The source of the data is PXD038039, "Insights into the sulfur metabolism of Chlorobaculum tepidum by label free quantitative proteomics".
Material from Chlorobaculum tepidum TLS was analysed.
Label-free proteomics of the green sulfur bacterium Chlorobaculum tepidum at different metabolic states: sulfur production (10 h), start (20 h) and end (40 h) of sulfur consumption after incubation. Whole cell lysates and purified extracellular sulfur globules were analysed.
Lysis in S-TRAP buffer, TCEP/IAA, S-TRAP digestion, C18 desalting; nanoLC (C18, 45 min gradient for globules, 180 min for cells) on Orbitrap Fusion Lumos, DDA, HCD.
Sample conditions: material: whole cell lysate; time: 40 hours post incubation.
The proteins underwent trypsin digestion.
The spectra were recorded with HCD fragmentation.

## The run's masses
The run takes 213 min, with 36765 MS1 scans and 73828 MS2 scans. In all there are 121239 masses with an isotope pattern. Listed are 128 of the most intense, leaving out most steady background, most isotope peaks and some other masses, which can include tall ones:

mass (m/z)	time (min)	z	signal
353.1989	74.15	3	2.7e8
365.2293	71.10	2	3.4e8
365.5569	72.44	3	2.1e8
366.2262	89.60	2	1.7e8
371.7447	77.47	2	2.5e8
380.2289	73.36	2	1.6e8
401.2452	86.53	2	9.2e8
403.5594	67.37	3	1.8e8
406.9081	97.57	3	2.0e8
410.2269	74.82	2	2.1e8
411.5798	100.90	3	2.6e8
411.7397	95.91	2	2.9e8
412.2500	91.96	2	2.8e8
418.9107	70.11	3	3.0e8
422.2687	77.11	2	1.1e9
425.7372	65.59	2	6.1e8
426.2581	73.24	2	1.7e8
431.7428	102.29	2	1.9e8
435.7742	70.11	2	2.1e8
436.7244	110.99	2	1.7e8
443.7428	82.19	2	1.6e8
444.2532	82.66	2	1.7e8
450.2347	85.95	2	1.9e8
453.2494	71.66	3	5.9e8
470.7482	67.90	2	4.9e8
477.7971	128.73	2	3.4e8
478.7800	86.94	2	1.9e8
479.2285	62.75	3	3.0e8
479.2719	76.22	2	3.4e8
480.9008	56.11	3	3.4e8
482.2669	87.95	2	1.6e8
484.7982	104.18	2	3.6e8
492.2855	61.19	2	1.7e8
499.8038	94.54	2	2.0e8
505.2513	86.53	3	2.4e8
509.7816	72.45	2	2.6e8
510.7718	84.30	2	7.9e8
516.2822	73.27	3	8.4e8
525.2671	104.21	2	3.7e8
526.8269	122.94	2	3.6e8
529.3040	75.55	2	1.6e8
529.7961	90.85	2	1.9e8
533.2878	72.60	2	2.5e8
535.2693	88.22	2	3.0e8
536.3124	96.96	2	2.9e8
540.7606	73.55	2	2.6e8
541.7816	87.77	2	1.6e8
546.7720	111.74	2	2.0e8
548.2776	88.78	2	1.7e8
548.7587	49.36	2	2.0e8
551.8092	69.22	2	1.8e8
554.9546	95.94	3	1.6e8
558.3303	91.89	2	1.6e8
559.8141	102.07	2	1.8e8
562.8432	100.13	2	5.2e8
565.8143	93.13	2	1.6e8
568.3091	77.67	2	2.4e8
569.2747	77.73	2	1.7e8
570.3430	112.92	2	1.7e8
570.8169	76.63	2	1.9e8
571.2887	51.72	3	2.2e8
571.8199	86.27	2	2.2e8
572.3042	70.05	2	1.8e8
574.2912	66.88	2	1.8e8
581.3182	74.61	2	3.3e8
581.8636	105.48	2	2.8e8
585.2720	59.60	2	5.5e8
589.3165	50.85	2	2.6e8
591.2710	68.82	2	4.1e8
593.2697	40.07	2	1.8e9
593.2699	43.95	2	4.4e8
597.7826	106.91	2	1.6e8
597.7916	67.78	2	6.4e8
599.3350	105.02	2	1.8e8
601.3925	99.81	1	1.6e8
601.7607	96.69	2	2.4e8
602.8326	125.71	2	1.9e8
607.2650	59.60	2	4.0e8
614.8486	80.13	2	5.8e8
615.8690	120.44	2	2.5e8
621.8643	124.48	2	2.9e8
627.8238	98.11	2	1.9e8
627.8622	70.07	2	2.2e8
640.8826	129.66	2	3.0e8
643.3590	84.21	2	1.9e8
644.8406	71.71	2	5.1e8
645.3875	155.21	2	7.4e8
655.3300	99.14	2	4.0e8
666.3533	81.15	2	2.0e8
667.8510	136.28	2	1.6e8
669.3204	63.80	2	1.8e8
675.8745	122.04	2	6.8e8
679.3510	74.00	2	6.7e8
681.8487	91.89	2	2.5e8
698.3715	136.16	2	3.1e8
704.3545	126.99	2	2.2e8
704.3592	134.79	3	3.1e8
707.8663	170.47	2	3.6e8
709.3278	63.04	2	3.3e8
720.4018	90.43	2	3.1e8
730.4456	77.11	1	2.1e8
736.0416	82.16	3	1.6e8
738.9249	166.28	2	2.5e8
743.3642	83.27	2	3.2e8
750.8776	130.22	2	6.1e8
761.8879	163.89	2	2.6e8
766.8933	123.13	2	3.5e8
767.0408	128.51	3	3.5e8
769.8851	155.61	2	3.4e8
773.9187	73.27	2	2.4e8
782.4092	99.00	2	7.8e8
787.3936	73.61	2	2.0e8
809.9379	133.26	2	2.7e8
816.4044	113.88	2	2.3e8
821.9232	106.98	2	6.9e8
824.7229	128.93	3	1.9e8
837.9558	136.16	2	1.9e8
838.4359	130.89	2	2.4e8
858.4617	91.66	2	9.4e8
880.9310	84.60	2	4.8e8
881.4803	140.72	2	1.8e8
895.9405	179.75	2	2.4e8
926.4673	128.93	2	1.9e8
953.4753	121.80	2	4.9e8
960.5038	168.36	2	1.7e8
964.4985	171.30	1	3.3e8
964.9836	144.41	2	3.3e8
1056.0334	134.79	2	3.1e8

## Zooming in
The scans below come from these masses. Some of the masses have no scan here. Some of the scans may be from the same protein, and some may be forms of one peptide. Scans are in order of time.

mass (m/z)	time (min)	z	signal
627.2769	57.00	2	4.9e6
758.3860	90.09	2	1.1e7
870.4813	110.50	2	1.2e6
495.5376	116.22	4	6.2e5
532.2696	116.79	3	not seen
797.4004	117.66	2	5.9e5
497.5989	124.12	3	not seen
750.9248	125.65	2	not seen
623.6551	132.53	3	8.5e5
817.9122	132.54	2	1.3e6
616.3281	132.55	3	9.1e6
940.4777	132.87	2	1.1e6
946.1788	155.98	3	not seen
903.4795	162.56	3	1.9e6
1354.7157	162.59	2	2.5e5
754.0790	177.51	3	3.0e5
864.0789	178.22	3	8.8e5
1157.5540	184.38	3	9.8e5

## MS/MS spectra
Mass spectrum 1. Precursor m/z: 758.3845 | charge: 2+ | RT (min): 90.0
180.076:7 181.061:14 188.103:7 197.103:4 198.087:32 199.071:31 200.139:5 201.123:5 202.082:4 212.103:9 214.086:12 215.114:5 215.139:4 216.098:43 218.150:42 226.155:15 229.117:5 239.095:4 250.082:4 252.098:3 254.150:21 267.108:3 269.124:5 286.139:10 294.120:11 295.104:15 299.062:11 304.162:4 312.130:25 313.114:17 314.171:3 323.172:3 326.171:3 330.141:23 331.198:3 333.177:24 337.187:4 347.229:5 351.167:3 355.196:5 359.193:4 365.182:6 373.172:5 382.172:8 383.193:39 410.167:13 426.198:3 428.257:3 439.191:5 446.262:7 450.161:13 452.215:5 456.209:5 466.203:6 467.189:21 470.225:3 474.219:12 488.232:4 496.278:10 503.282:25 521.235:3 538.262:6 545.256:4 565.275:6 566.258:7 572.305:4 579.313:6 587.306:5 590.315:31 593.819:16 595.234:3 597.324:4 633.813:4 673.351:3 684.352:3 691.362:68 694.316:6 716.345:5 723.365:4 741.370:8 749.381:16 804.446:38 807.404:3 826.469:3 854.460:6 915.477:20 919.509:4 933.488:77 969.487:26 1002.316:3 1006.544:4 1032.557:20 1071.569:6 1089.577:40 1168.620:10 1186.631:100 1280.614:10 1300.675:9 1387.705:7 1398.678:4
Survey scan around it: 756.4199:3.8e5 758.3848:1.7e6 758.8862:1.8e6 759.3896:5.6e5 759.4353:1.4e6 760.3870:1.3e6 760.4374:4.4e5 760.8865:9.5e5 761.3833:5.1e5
Fragment ions: y2 +AK = 218.150, y3 +D = 333.177, y4 +L = 446.262, y5 +G = 503.282, y6 +S = 590.315, y7 +T = 691.362, y8 +I = 804.446, y9 +E = 933.488, y10 +V = 1032.557, y11 +G = 1089.577, y12 +P = 1186.631, y12^2+ = 593.819, y13 +N = 1300.675, y14 +S = 1387.705, b2 +QS = 216.098, b3 +N = 330.141, y2-H2O = 200.139, y2-NH3 = 201.123, y6-H2O = 572.305, y7-H2O = 673.351, y9-H2O = 915.477, y11-H2O = 1071.569, y12-H2O = 1168.620, b2-H2O = 198.087, b2-NH3 = 199.071, b3-H2O = 312.130, b3-NH3 = 313.114, b4-NH3 = 410.167, b5-H2O = 466.203, b5-NH3 = 467.189, b6-H2O = 565.275, b6-NH3 = 566.258, b7-H2O = 694.316, b8-H2O = 807.404, b13-H2O = 1280.614, a2 = 188.103, p-H2O^2+ = 749.381, internal-SN = 202.082, internal-NP = 212.103, internal-IT = 215.139, internal-VE = 229.117, internal-PGV = 254.150, internal-NPG = 269.124, internal-GVE = 286.139, internal-ITSG = 359.193, internal-SGLD = 373.172, internal-PGVE = 383.193, internal-PGVEI = 496.278, internal-PGVEIT = 597.324
Leading candidate: QSNPGVEITSGLDAK, 99%

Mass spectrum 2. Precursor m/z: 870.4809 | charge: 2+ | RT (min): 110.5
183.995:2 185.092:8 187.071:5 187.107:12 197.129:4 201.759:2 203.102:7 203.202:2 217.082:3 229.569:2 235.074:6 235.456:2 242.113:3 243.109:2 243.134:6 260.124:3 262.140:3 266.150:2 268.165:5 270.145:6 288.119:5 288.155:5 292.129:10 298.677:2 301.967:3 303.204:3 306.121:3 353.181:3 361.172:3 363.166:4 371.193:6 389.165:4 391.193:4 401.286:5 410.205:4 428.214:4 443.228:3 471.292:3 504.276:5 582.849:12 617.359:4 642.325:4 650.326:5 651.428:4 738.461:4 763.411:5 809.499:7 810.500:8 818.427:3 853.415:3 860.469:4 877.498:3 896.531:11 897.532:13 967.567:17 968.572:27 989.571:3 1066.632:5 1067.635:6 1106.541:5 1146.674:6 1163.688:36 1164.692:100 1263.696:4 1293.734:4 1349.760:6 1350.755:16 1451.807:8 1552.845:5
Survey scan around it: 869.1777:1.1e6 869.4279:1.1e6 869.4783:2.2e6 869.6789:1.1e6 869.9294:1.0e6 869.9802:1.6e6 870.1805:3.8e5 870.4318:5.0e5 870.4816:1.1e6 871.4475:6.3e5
Fragment ions: y3 +LIR = 401.286, y5 +HI = 651.428, y6 +S = 738.461, y7 +A = 809.499, y8 +S = 896.531, y9 +A = 967.567, y10 +V = 1066.632, y11 +P = 1163.688, y13 +GE = 1349.760, b2 +SV = 187.107, b3 +T = 288.155, b3-H2O = 270.145, b4-H2O = 371.193, b5-H2O = 428.214, p-H2O^2+ = 860.469, internal-TTG-H2O = 242.113, internal-TTG = 260.124, internal-PVA = 268.165, internal-TGE = 288.119, internal-TTGE = 389.165, y7 iso1 = 810.500, y8 iso1 = 897.532, y9 iso1 = 968.572, y10 iso1 = 1067.635, y11 iso1 = 1164.692, y13 iso1 = 1350.755
Leading candidate: SVTTGEPVASASHILIR via the M+2 peak, 99%

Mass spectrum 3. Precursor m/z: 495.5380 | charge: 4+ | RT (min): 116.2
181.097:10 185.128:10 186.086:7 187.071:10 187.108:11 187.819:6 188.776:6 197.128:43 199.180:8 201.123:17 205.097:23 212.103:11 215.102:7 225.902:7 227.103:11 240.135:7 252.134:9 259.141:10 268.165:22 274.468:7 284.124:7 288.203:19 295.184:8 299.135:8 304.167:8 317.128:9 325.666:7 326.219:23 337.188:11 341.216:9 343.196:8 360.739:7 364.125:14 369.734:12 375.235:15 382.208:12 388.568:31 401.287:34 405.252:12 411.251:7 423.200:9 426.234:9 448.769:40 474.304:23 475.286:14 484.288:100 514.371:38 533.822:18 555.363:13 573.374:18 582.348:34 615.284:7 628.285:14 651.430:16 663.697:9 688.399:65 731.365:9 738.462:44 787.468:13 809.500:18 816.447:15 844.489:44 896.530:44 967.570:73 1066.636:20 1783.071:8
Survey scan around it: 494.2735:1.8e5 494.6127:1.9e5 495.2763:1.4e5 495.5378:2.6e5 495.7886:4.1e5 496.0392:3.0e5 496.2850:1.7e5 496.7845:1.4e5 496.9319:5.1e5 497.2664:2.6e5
Fragment ions: y2 +IR = 288.203, y3 +L = 401.287, y4 +I = 514.371, y5 +H = 651.430, y5^2+ = 326.219, y6 +S = 738.462, y6^2+ = 369.734, y7 +A = 809.500, y7^2+ = 405.252, y8 +S = 896.530, y8^2+ = 448.769, y9 +A = 967.570, y9^2+ = 484.288, y10 +V = 1066.636, y10^2+ = 533.822, y11^2+ +P = 582.348, y11^3+ = 388.568, b8 = 816.447, y9-H2O^2+ = 475.286, internal-GE = 187.071, internal-SV = 187.108, internal-PV = 197.128, internal-VT = 201.123, internal-EP = 227.103, internal-PVA = 268.165, internal-GEP = 284.124, internal-PVASA = 426.234
Leading candidate: IKSVTTGEPVASASHILIR, 99%
Likely co-fragmented peptide: FGVDVVSIR/2 at m/z 496.28, with b2 = 205.097, b3 = 304.167, y3 = 375.235, y4 = 474.304, y5 = 573.374, y6 = 688.399, y7 = 787.468, y8 = 844.489

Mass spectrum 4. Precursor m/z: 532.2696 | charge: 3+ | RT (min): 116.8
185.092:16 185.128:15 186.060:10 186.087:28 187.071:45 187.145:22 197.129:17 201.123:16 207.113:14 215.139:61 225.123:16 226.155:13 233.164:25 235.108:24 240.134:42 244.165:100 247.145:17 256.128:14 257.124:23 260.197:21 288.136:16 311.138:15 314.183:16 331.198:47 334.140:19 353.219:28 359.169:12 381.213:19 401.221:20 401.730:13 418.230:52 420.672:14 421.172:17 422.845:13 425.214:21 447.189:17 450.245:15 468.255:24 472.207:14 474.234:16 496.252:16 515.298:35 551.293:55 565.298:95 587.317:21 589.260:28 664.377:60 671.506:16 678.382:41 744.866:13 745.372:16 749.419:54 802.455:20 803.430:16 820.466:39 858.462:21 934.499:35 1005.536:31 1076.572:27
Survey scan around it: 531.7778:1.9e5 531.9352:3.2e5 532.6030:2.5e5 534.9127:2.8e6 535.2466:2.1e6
Fragment ions: y2 +PK = 244.165, y3 +S = 331.198, y4 +S = 418.230, y5 +F = 565.298, y6 +L = 678.382, y7 +A = 749.419, y9 +GQ = 934.499, y10 +A = 1005.536, y11 +A = 1076.572, y12^2+ +P = 587.317, b2 +AD = 187.071, b3 +F = 334.140, b4 +S = 421.172, b6 +PA = 589.260, y2-H2O = 226.155, internal-PAA = 240.134, internal-SPA = 256.128, internal-AGQ = 257.124, internal-PAAGQ = 425.214, internal-DFSP = 447.189, internal-PAAGQA = 496.252
Leading candidate: ADFSPAAGQALFSSPK via the M+1 peak, 99%

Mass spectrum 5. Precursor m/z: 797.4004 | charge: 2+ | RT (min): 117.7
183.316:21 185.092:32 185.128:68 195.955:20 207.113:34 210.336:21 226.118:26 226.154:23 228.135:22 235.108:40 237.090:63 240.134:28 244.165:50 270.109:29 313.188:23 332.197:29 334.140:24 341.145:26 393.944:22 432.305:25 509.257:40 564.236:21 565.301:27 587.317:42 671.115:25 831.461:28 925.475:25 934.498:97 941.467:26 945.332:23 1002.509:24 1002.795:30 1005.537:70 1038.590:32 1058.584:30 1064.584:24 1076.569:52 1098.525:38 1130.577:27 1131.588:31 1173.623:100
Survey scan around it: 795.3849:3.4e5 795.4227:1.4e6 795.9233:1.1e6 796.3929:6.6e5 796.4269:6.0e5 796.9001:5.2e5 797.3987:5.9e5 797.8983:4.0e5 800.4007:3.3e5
Fragment ions: y2 +PK = 244.165, y5 +FSS = 565.301, y9 = 934.498, y10 +A = 1005.537, y11 +A = 1076.569, y12 +P = 1173.623, y12^2+ = 587.317, b3 +ADF = 334.140, y2-H2O = 226.154, y3-H2O = 313.188, internal-PAA = 240.134, internal-ALF = 332.197
Leading candidate: ADFSPAAGQALFSSPK, 90%

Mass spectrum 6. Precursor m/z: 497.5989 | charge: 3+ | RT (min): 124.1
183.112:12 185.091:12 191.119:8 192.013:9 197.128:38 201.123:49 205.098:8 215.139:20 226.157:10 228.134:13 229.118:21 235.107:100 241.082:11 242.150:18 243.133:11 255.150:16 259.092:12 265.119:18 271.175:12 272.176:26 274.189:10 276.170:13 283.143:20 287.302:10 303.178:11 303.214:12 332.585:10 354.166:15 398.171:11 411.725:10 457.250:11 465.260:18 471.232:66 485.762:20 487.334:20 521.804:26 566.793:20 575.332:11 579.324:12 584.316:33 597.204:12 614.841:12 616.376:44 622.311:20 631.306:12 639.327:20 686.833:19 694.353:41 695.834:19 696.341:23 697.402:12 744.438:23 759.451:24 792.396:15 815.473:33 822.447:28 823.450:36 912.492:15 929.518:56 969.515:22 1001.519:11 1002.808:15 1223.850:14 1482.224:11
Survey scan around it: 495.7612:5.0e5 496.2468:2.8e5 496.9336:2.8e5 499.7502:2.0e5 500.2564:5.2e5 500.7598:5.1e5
Fragment ions: y2 +KR = 303.214, y4 +AI = 487.334, y5 +E = 616.376, y6 +Q = 744.438, y7 +A = 815.473, y8 +N = 929.518, y8^2+ = 465.260, y9^2+ +L = 521.804, y10^2+ +W = 614.841, y8-NH3 = 912.492, a2 = 235.107
Leading candidate: DFWLNAQEAIKR, 99%

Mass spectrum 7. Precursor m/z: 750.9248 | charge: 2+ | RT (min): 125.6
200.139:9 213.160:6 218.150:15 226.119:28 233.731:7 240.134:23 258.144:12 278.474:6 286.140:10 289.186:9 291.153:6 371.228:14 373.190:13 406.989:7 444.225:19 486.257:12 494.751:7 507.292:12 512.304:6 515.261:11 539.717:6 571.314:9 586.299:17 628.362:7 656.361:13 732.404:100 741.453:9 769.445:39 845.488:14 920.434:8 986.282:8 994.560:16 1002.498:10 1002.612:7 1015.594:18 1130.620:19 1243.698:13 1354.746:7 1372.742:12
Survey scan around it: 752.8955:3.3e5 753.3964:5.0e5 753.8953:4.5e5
Fragment ions: y2 +AK = 218.150, y3 +A = 289.186, y5 +FA = 507.292, y7 +PQ = 732.404, y8 +I = 845.488, y10 +GL = 1015.594, y11 +D = 1130.620, y12 +I = 1243.698, y13 +E = 1372.742, b2 +KE = 258.144, b3 +I = 371.228, b4 +D = 486.257, b6 +GL = 656.361, b7 +I = 769.445, b9 +PQ = 994.560, b10^2+ +F = 571.314, b13 +AAA = 1354.746, y2-H2O = 200.139, b2-H2O = 240.134, a6 = 628.362, a7 = 741.453, internal-PQ = 226.119, internal-IDG = 286.140, internal-PQF = 373.190, internal-PQFA = 444.225, internal-PQFAA = 515.261, internal-PQFAAA = 586.299
Leading candidate: KEIDGLIPQFAAAK, 99%

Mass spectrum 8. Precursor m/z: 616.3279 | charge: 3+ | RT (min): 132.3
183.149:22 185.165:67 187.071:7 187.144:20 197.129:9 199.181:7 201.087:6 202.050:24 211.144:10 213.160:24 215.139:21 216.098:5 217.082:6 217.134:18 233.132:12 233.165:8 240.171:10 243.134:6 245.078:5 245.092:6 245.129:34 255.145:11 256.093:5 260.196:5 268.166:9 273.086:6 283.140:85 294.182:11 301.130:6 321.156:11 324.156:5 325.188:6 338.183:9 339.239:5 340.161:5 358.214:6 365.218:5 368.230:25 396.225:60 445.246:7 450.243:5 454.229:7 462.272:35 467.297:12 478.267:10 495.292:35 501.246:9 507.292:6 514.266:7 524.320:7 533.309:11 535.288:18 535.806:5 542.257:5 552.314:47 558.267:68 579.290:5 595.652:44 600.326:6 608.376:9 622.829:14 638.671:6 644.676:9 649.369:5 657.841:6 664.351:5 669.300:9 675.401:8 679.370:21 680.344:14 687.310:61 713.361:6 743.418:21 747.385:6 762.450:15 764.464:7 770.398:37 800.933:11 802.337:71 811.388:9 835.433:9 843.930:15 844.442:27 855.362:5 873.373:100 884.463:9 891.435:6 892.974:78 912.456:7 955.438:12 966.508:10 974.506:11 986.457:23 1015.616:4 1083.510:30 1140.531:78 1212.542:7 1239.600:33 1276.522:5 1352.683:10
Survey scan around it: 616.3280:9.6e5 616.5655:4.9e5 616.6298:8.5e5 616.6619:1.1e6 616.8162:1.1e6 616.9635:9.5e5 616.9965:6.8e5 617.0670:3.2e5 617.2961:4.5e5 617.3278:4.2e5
Fragment ions: y2 +YR = 338.183, y3 +Y = 501.246, y4 +G = 558.267, y5 +E = 687.310, y6 +D = 802.337, y7 +A = 873.373, y8 +I = 986.457, y9 +P = 1083.510, y9^2+ = 542.257, y10 +G = 1140.531, y11 +V = 1239.600, y12 +I = 1352.683, b2 +LV = 213.160, b5 +PGQ = 495.292, b6 +I = 608.376, b8 +VG = 764.464, y2-NH3 = 321.156, y5-H2O = 669.300, y7-H2O = 855.362, b5-NH3 = 478.267, a2 = 185.165, a5 = 467.297, internal-GPI = 268.166, internal-PGQ = 283.140, internal-PGQI = 396.225, internal-PGQIVG = 552.314
Leading candidate: LVPGQIVGPIADEGYYR, 99%

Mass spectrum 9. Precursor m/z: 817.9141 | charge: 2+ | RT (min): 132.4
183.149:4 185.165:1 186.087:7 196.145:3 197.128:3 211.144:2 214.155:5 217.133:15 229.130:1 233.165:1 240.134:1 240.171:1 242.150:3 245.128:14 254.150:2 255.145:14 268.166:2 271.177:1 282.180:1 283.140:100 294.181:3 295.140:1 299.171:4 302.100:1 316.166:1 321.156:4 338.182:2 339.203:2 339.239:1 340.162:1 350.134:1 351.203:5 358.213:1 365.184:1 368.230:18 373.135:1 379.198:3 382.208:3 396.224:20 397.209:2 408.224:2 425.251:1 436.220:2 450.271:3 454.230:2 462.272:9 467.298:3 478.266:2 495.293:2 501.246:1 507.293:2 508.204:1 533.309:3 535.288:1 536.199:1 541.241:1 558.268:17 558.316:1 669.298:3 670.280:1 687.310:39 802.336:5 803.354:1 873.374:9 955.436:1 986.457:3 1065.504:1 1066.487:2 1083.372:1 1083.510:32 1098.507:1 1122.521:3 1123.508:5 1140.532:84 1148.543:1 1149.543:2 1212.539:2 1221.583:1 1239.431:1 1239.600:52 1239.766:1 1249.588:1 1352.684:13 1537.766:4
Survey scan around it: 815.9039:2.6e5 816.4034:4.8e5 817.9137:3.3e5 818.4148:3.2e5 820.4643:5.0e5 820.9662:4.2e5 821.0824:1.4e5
Compared with scan 8, the neutral mass is about 212.15 Da lighter. The two peak together, so the shorter may have broken off the longer in the ion source. Shared peaks include scan 8's y5, y6, y7, y8, y9, y10, y11 and y12. Shifted by that mass: scan 8's b5 to 283.140 (b3 here), b6 to 396.224 (b4 here).
Fragment ions: y2 +YR = 338.182, y3 +Y = 501.246, y4 +G = 558.268, y5 +E = 687.310, y6 +D = 802.336, y7 +A = 873.374, y8 +I = 986.457, y9 +P = 1083.510, y10 +G = 1140.532, y11 +V = 1239.600, y12 +I = 1352.684, y14 +GQ = 1537.766, b3 +PGQ = 283.140, b4 +I = 396.224, b5 +V = 495.293, y2-NH3 = 321.156, y4-NH3 = 541.241, y5-H2O = 669.298, y5-NH3 = 670.280, y9-H2O = 1065.504, y9-NH3 = 1066.487, y10-H2O = 1122.521, y10-NH3 = 1123.508, y11-H2O = 1221.583, b4-NH3 = 379.198, b5-NH3 = 478.266, b6-NH3 = 535.288, a3 = 255.145, a4 = 368.230, a5 = 467.298, internal-PI-CO = 183.149, internal-GQ = 186.087, internal-PI = 211.144, internal-QI-CO = 214.155, internal-QI = 242.150, internal-VGP = 254.150, internal-GPI = 268.166, internal-PIA = 282.180, internal-GQI = 299.171, internal-DEG = 302.100, internal-GPIA = 339.203, internal-EGY = 350.134, internal-ADEG = 373.135, internal-PIAD = 397.209
Leading candidate: PGQIVGPIADEGYYR, 99%

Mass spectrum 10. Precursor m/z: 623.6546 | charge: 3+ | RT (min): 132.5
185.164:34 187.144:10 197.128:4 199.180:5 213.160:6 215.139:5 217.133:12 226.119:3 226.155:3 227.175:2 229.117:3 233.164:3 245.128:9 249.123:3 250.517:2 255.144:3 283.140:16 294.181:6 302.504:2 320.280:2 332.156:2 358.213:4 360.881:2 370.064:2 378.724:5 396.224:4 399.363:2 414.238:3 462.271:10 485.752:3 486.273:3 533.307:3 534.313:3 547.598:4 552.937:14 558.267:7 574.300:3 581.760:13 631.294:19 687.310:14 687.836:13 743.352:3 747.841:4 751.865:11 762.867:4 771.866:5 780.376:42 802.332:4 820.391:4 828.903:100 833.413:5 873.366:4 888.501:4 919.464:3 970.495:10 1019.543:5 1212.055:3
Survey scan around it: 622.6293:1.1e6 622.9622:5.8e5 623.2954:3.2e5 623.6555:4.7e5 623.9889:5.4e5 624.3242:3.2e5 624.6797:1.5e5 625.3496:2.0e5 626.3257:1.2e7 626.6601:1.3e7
Fragment ions: none made
Leading candidate: unassigned

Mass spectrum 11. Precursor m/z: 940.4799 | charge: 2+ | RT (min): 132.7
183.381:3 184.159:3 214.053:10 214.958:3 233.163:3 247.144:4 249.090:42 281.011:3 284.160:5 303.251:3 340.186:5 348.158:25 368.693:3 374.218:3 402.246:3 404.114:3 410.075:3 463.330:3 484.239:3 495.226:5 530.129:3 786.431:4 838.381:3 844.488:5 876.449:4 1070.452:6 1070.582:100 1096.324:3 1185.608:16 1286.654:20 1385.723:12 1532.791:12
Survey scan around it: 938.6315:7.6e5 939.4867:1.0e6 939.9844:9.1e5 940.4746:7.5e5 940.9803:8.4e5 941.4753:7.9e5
Fragment ions: y3 +VQR = 402.246, y7 = 844.488, y9 +PE = 1070.582, y10 +D = 1185.608, y11 +T = 1286.654, y12 +V = 1385.723, y13 +F = 1532.791, b2 +TM(+15.99) = 249.090, b3 +V = 348.158, b4 +F = 495.226, b3-CH4SO = 284.160, internal-VF = 247.144, internal-PEL = 340.186
Leading candidate: TM(+15.99)VFVTDPELTEVVQR, 99%

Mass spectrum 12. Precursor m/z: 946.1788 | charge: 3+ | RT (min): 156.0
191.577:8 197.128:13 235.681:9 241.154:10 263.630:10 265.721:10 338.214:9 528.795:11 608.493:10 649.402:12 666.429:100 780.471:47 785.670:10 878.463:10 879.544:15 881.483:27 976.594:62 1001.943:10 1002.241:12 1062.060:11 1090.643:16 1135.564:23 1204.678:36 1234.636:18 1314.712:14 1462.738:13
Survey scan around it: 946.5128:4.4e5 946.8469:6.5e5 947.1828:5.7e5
Fragment ions: y6 = 666.429, y7 +N = 780.471, y8 +V = 879.544, y9 +P = 976.594, y10 +N = 1090.643, y11 +N = 1204.678, b8 = 878.463, b10 +QE = 1135.564, b11 +V = 1234.636, b13 +LD = 1462.738, y6-NH3 = 649.402, internal-PV = 197.128
Leading candidate: KYGITVTDQEVLDAVNNPVNPPAIIR, 90%

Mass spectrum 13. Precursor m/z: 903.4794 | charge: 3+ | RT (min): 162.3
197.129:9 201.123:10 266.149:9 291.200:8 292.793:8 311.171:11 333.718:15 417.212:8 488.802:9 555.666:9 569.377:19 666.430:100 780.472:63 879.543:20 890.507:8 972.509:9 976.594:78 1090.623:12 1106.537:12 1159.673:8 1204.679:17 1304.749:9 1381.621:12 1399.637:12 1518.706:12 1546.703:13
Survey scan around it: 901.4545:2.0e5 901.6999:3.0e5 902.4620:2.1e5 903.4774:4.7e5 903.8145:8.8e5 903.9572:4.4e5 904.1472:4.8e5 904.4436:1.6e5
Relative to scan 12, this peptide measures about 128.10 Da lighter. The peaks in common include that scan's y6, y7, y8, y9 and y11. Shifted by that mass: that scan's b11 to 1106.537 (b10 here).
Fragment ions: y5 = 569.377, y6 +P = 666.430, y6^2+ = 333.718, y7 +N = 780.472, y8 +V = 879.543, y9 +P = 976.594, y9^2+ = 488.802, y11 +NN = 1204.679, b10 = 1106.537, b4-H2O = 417.212, internal-PV = 197.129, internal-TV = 201.123, internal-PPA = 266.149, internal-NPV = 311.171
Leading candidate: YGITVTDQEVLDAVNNPVNPPAIIR, 90%

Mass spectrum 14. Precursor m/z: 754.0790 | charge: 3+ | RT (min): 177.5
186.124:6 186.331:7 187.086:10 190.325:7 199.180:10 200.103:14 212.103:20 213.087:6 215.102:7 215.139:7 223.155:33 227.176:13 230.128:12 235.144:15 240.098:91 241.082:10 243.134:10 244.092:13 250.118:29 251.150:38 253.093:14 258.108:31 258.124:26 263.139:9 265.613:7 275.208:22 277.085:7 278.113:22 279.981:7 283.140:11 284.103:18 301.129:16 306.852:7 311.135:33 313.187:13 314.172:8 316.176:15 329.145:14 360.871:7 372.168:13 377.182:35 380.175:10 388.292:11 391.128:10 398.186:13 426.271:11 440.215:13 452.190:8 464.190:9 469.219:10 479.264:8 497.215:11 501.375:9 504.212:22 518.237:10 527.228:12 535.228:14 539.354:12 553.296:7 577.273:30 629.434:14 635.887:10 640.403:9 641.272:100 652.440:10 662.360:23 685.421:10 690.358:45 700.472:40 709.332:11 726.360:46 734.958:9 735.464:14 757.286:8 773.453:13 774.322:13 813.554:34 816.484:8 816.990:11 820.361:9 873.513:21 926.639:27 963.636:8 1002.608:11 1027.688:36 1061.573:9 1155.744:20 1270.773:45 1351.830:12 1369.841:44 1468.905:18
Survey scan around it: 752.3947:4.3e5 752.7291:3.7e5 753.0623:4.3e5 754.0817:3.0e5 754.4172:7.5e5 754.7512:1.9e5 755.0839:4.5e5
Fragment ions: y2 +KK = 275.208, y3 +L = 388.292, y4 +L = 501.375, y5 +Q = 629.434, y6 +A = 700.472, y7 +L = 813.554, y8 +L = 926.639, y9 +T = 1027.688, y10 +Q = 1155.744, y11 +D = 1270.773, y11^2+ = 635.887, y12 +V = 1369.841, y12^2+ = 685.421, y13 +V = 1468.905, y13^2+ = 734.958, y14^2+ +Y = 816.484, y15^2+ +N = 873.513, b2 +EQ = 258.108, b3 +A = 329.145, y12-H2O = 1351.830, b2-H2O = 240.098, b2-NH3 = 241.082, b3-H2O = 311.135, b4-H2O = 497.215, b6-H2O = 774.322, internal-LAQ = 313.187, internal-VVD = 314.172, internal-AWN = 372.168, internal-NYV = 377.182, internal-LLAQ = 426.271, internal-WNY = 464.190, internal-AWNY = 535.228, y13^2+ iso1 = 735.464, y14^2+ iso1 = 816.990
Leading candidate: EQAWNYVVDQTLLAQLLKK, 99%

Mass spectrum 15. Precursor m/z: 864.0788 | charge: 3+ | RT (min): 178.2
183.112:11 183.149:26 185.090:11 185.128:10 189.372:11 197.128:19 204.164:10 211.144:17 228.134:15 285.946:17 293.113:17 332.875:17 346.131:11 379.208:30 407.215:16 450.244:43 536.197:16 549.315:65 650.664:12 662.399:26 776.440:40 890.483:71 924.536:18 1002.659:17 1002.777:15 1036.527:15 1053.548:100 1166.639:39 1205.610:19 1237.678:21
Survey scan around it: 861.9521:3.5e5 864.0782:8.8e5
Fragment ions: y3 +GFR = 379.208, y4 +A = 450.244, y5 +V = 549.315, y6 +I = 662.399, y7 +N = 776.440, y8 +N = 890.483, y9 +Y = 1053.548, y10 +L = 1166.639, y11 +A = 1237.678, y9-NH3 = 1036.527, internal-AL = 185.128, internal-NI = 228.134, internal-EY = 293.113, internal-NEYE = 536.197
Leading candidate: VNGESISMNEYEALYNNIVAGFR, 90%

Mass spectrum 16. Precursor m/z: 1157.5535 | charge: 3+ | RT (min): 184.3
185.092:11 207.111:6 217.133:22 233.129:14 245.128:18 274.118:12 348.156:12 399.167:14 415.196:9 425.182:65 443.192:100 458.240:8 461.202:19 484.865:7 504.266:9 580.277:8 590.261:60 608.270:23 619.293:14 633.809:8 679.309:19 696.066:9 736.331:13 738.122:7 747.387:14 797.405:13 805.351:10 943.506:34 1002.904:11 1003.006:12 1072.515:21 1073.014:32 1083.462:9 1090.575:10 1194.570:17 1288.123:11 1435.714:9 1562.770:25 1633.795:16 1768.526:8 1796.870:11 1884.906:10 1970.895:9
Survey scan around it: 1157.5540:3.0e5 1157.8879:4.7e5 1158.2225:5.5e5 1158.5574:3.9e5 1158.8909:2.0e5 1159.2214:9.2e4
Fragment ions: y4 = 504.266, y5 +D = 619.293, y6 +K = 747.387, y8 +PV = 943.506, y9 +F = 1090.575, y14 = 1562.770, y15 +A = 1633.795, y16 +Y = 1796.870, y19^2+ +PYS = 1072.515, y21^2+ +PF = 1194.570, b4 = 461.202, b5 +F = 608.270, b6 +A = 679.309, b7 +G = 736.331, b4-H2O = 443.192, b5-H2O = 590.261, b8-H2O = 805.351, a5 = 580.277, internal-PF-CO = 217.133, internal-PF = 245.128, internal-PYS = 348.156, internal-NFPV = 458.240, y19^2+ iso1 = 1073.014
Leading candidate: (-17.03)-QFTTFAGSFIPFPYSYAGAETNFPVKDDEIK, 90%

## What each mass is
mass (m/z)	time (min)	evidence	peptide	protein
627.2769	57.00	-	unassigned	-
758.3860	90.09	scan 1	QSNPGVEITSGLDAK	Peptidyl-prolyl cis-trans isomerase, PpiC-type (Q8KFW7)
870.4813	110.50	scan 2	SVTTGEPVASASHILIR via the M+2 peak	Peptidyl-prolyl cis-trans isomerase, PpiC-type (Q8KFW7)
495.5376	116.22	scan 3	IKSVTTGEPVASASHILIR	Peptidyl-prolyl cis-trans isomerase, PpiC-type (Q8KFW7)
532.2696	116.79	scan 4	ADFSPAAGQALFSSPK via the M+1 peak	Peptidyl-prolyl cis-trans isomerase, PpiC-type (Q8KFW7)
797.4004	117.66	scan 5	ADFSPAAGQALFSSPK	Peptidyl-prolyl cis-trans isomerase, PpiC-type (Q8KFW7)
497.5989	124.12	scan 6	DFWLNAQEAIKR	Peptidyl-prolyl cis-trans isomerase, PpiC-type (Q8KFW7)
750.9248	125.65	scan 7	KEIDGLIPQFAAAK	Peptidyl-prolyl cis-trans isomerase, PpiC-type (Q8KFW7)
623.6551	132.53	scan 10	unassigned	-
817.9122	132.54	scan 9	PGQIVGPIADEGYYR	Peptidyl-prolyl cis-trans isomerase, PpiC-type (Q8KFW7)
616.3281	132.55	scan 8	LVPGQIVGPIADEGYYR	Peptidyl-prolyl cis-trans isomerase, PpiC-type (Q8KFW7)
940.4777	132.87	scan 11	TM(+15.99)VFVTDPELTEVVQR	Peptidyl-prolyl cis-trans isomerase, PpiC-type (Q8KFW7)
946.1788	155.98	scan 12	KYGITVTDQEVLDAVNNPVNPPAIIR	Peptidyl-prolyl cis-trans isomerase, PpiC-type (Q8KFW7)
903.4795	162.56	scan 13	YGITVTDQEVLDAVNNPVNPPAIIR	Peptidyl-prolyl cis-trans isomerase, PpiC-type (Q8KFW7)
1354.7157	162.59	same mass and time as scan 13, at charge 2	YGITVTDQEVLDAVNNPVNPPAIIR	Peptidyl-prolyl cis-trans isomerase, PpiC-type (Q8KFW7)
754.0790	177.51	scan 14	EQAWNYVVDQTLLAQLLKK	Peptidyl-prolyl cis-trans isomerase, PpiC-type (Q8KFW7)
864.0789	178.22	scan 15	VNGESISMNEYEALYNNIVAGFR	Peptidyl-prolyl cis-trans isomerase, PpiC-type (Q8KFW7)
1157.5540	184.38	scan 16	(-17.03)-QFTTFAGSFIPFPYSYAGAETNFPVKDDEIK	Peptidyl-prolyl cis-trans isomerase, PpiC-type (Q8KFW7)

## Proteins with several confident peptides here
- Scans 1, 2, 3, 4, 5, 6, 7, 8, 9, 11, 12, 13, 14, 15 and 16: 14 peptides of Peptidyl-prolyl cis-trans isomerase, PpiC-type (CT0203, Q8KFW7). These scans cover residues 47-84, 87-130, 157-168, 181-227, 264-277, 300-332 and 336-354 of its 700 residues.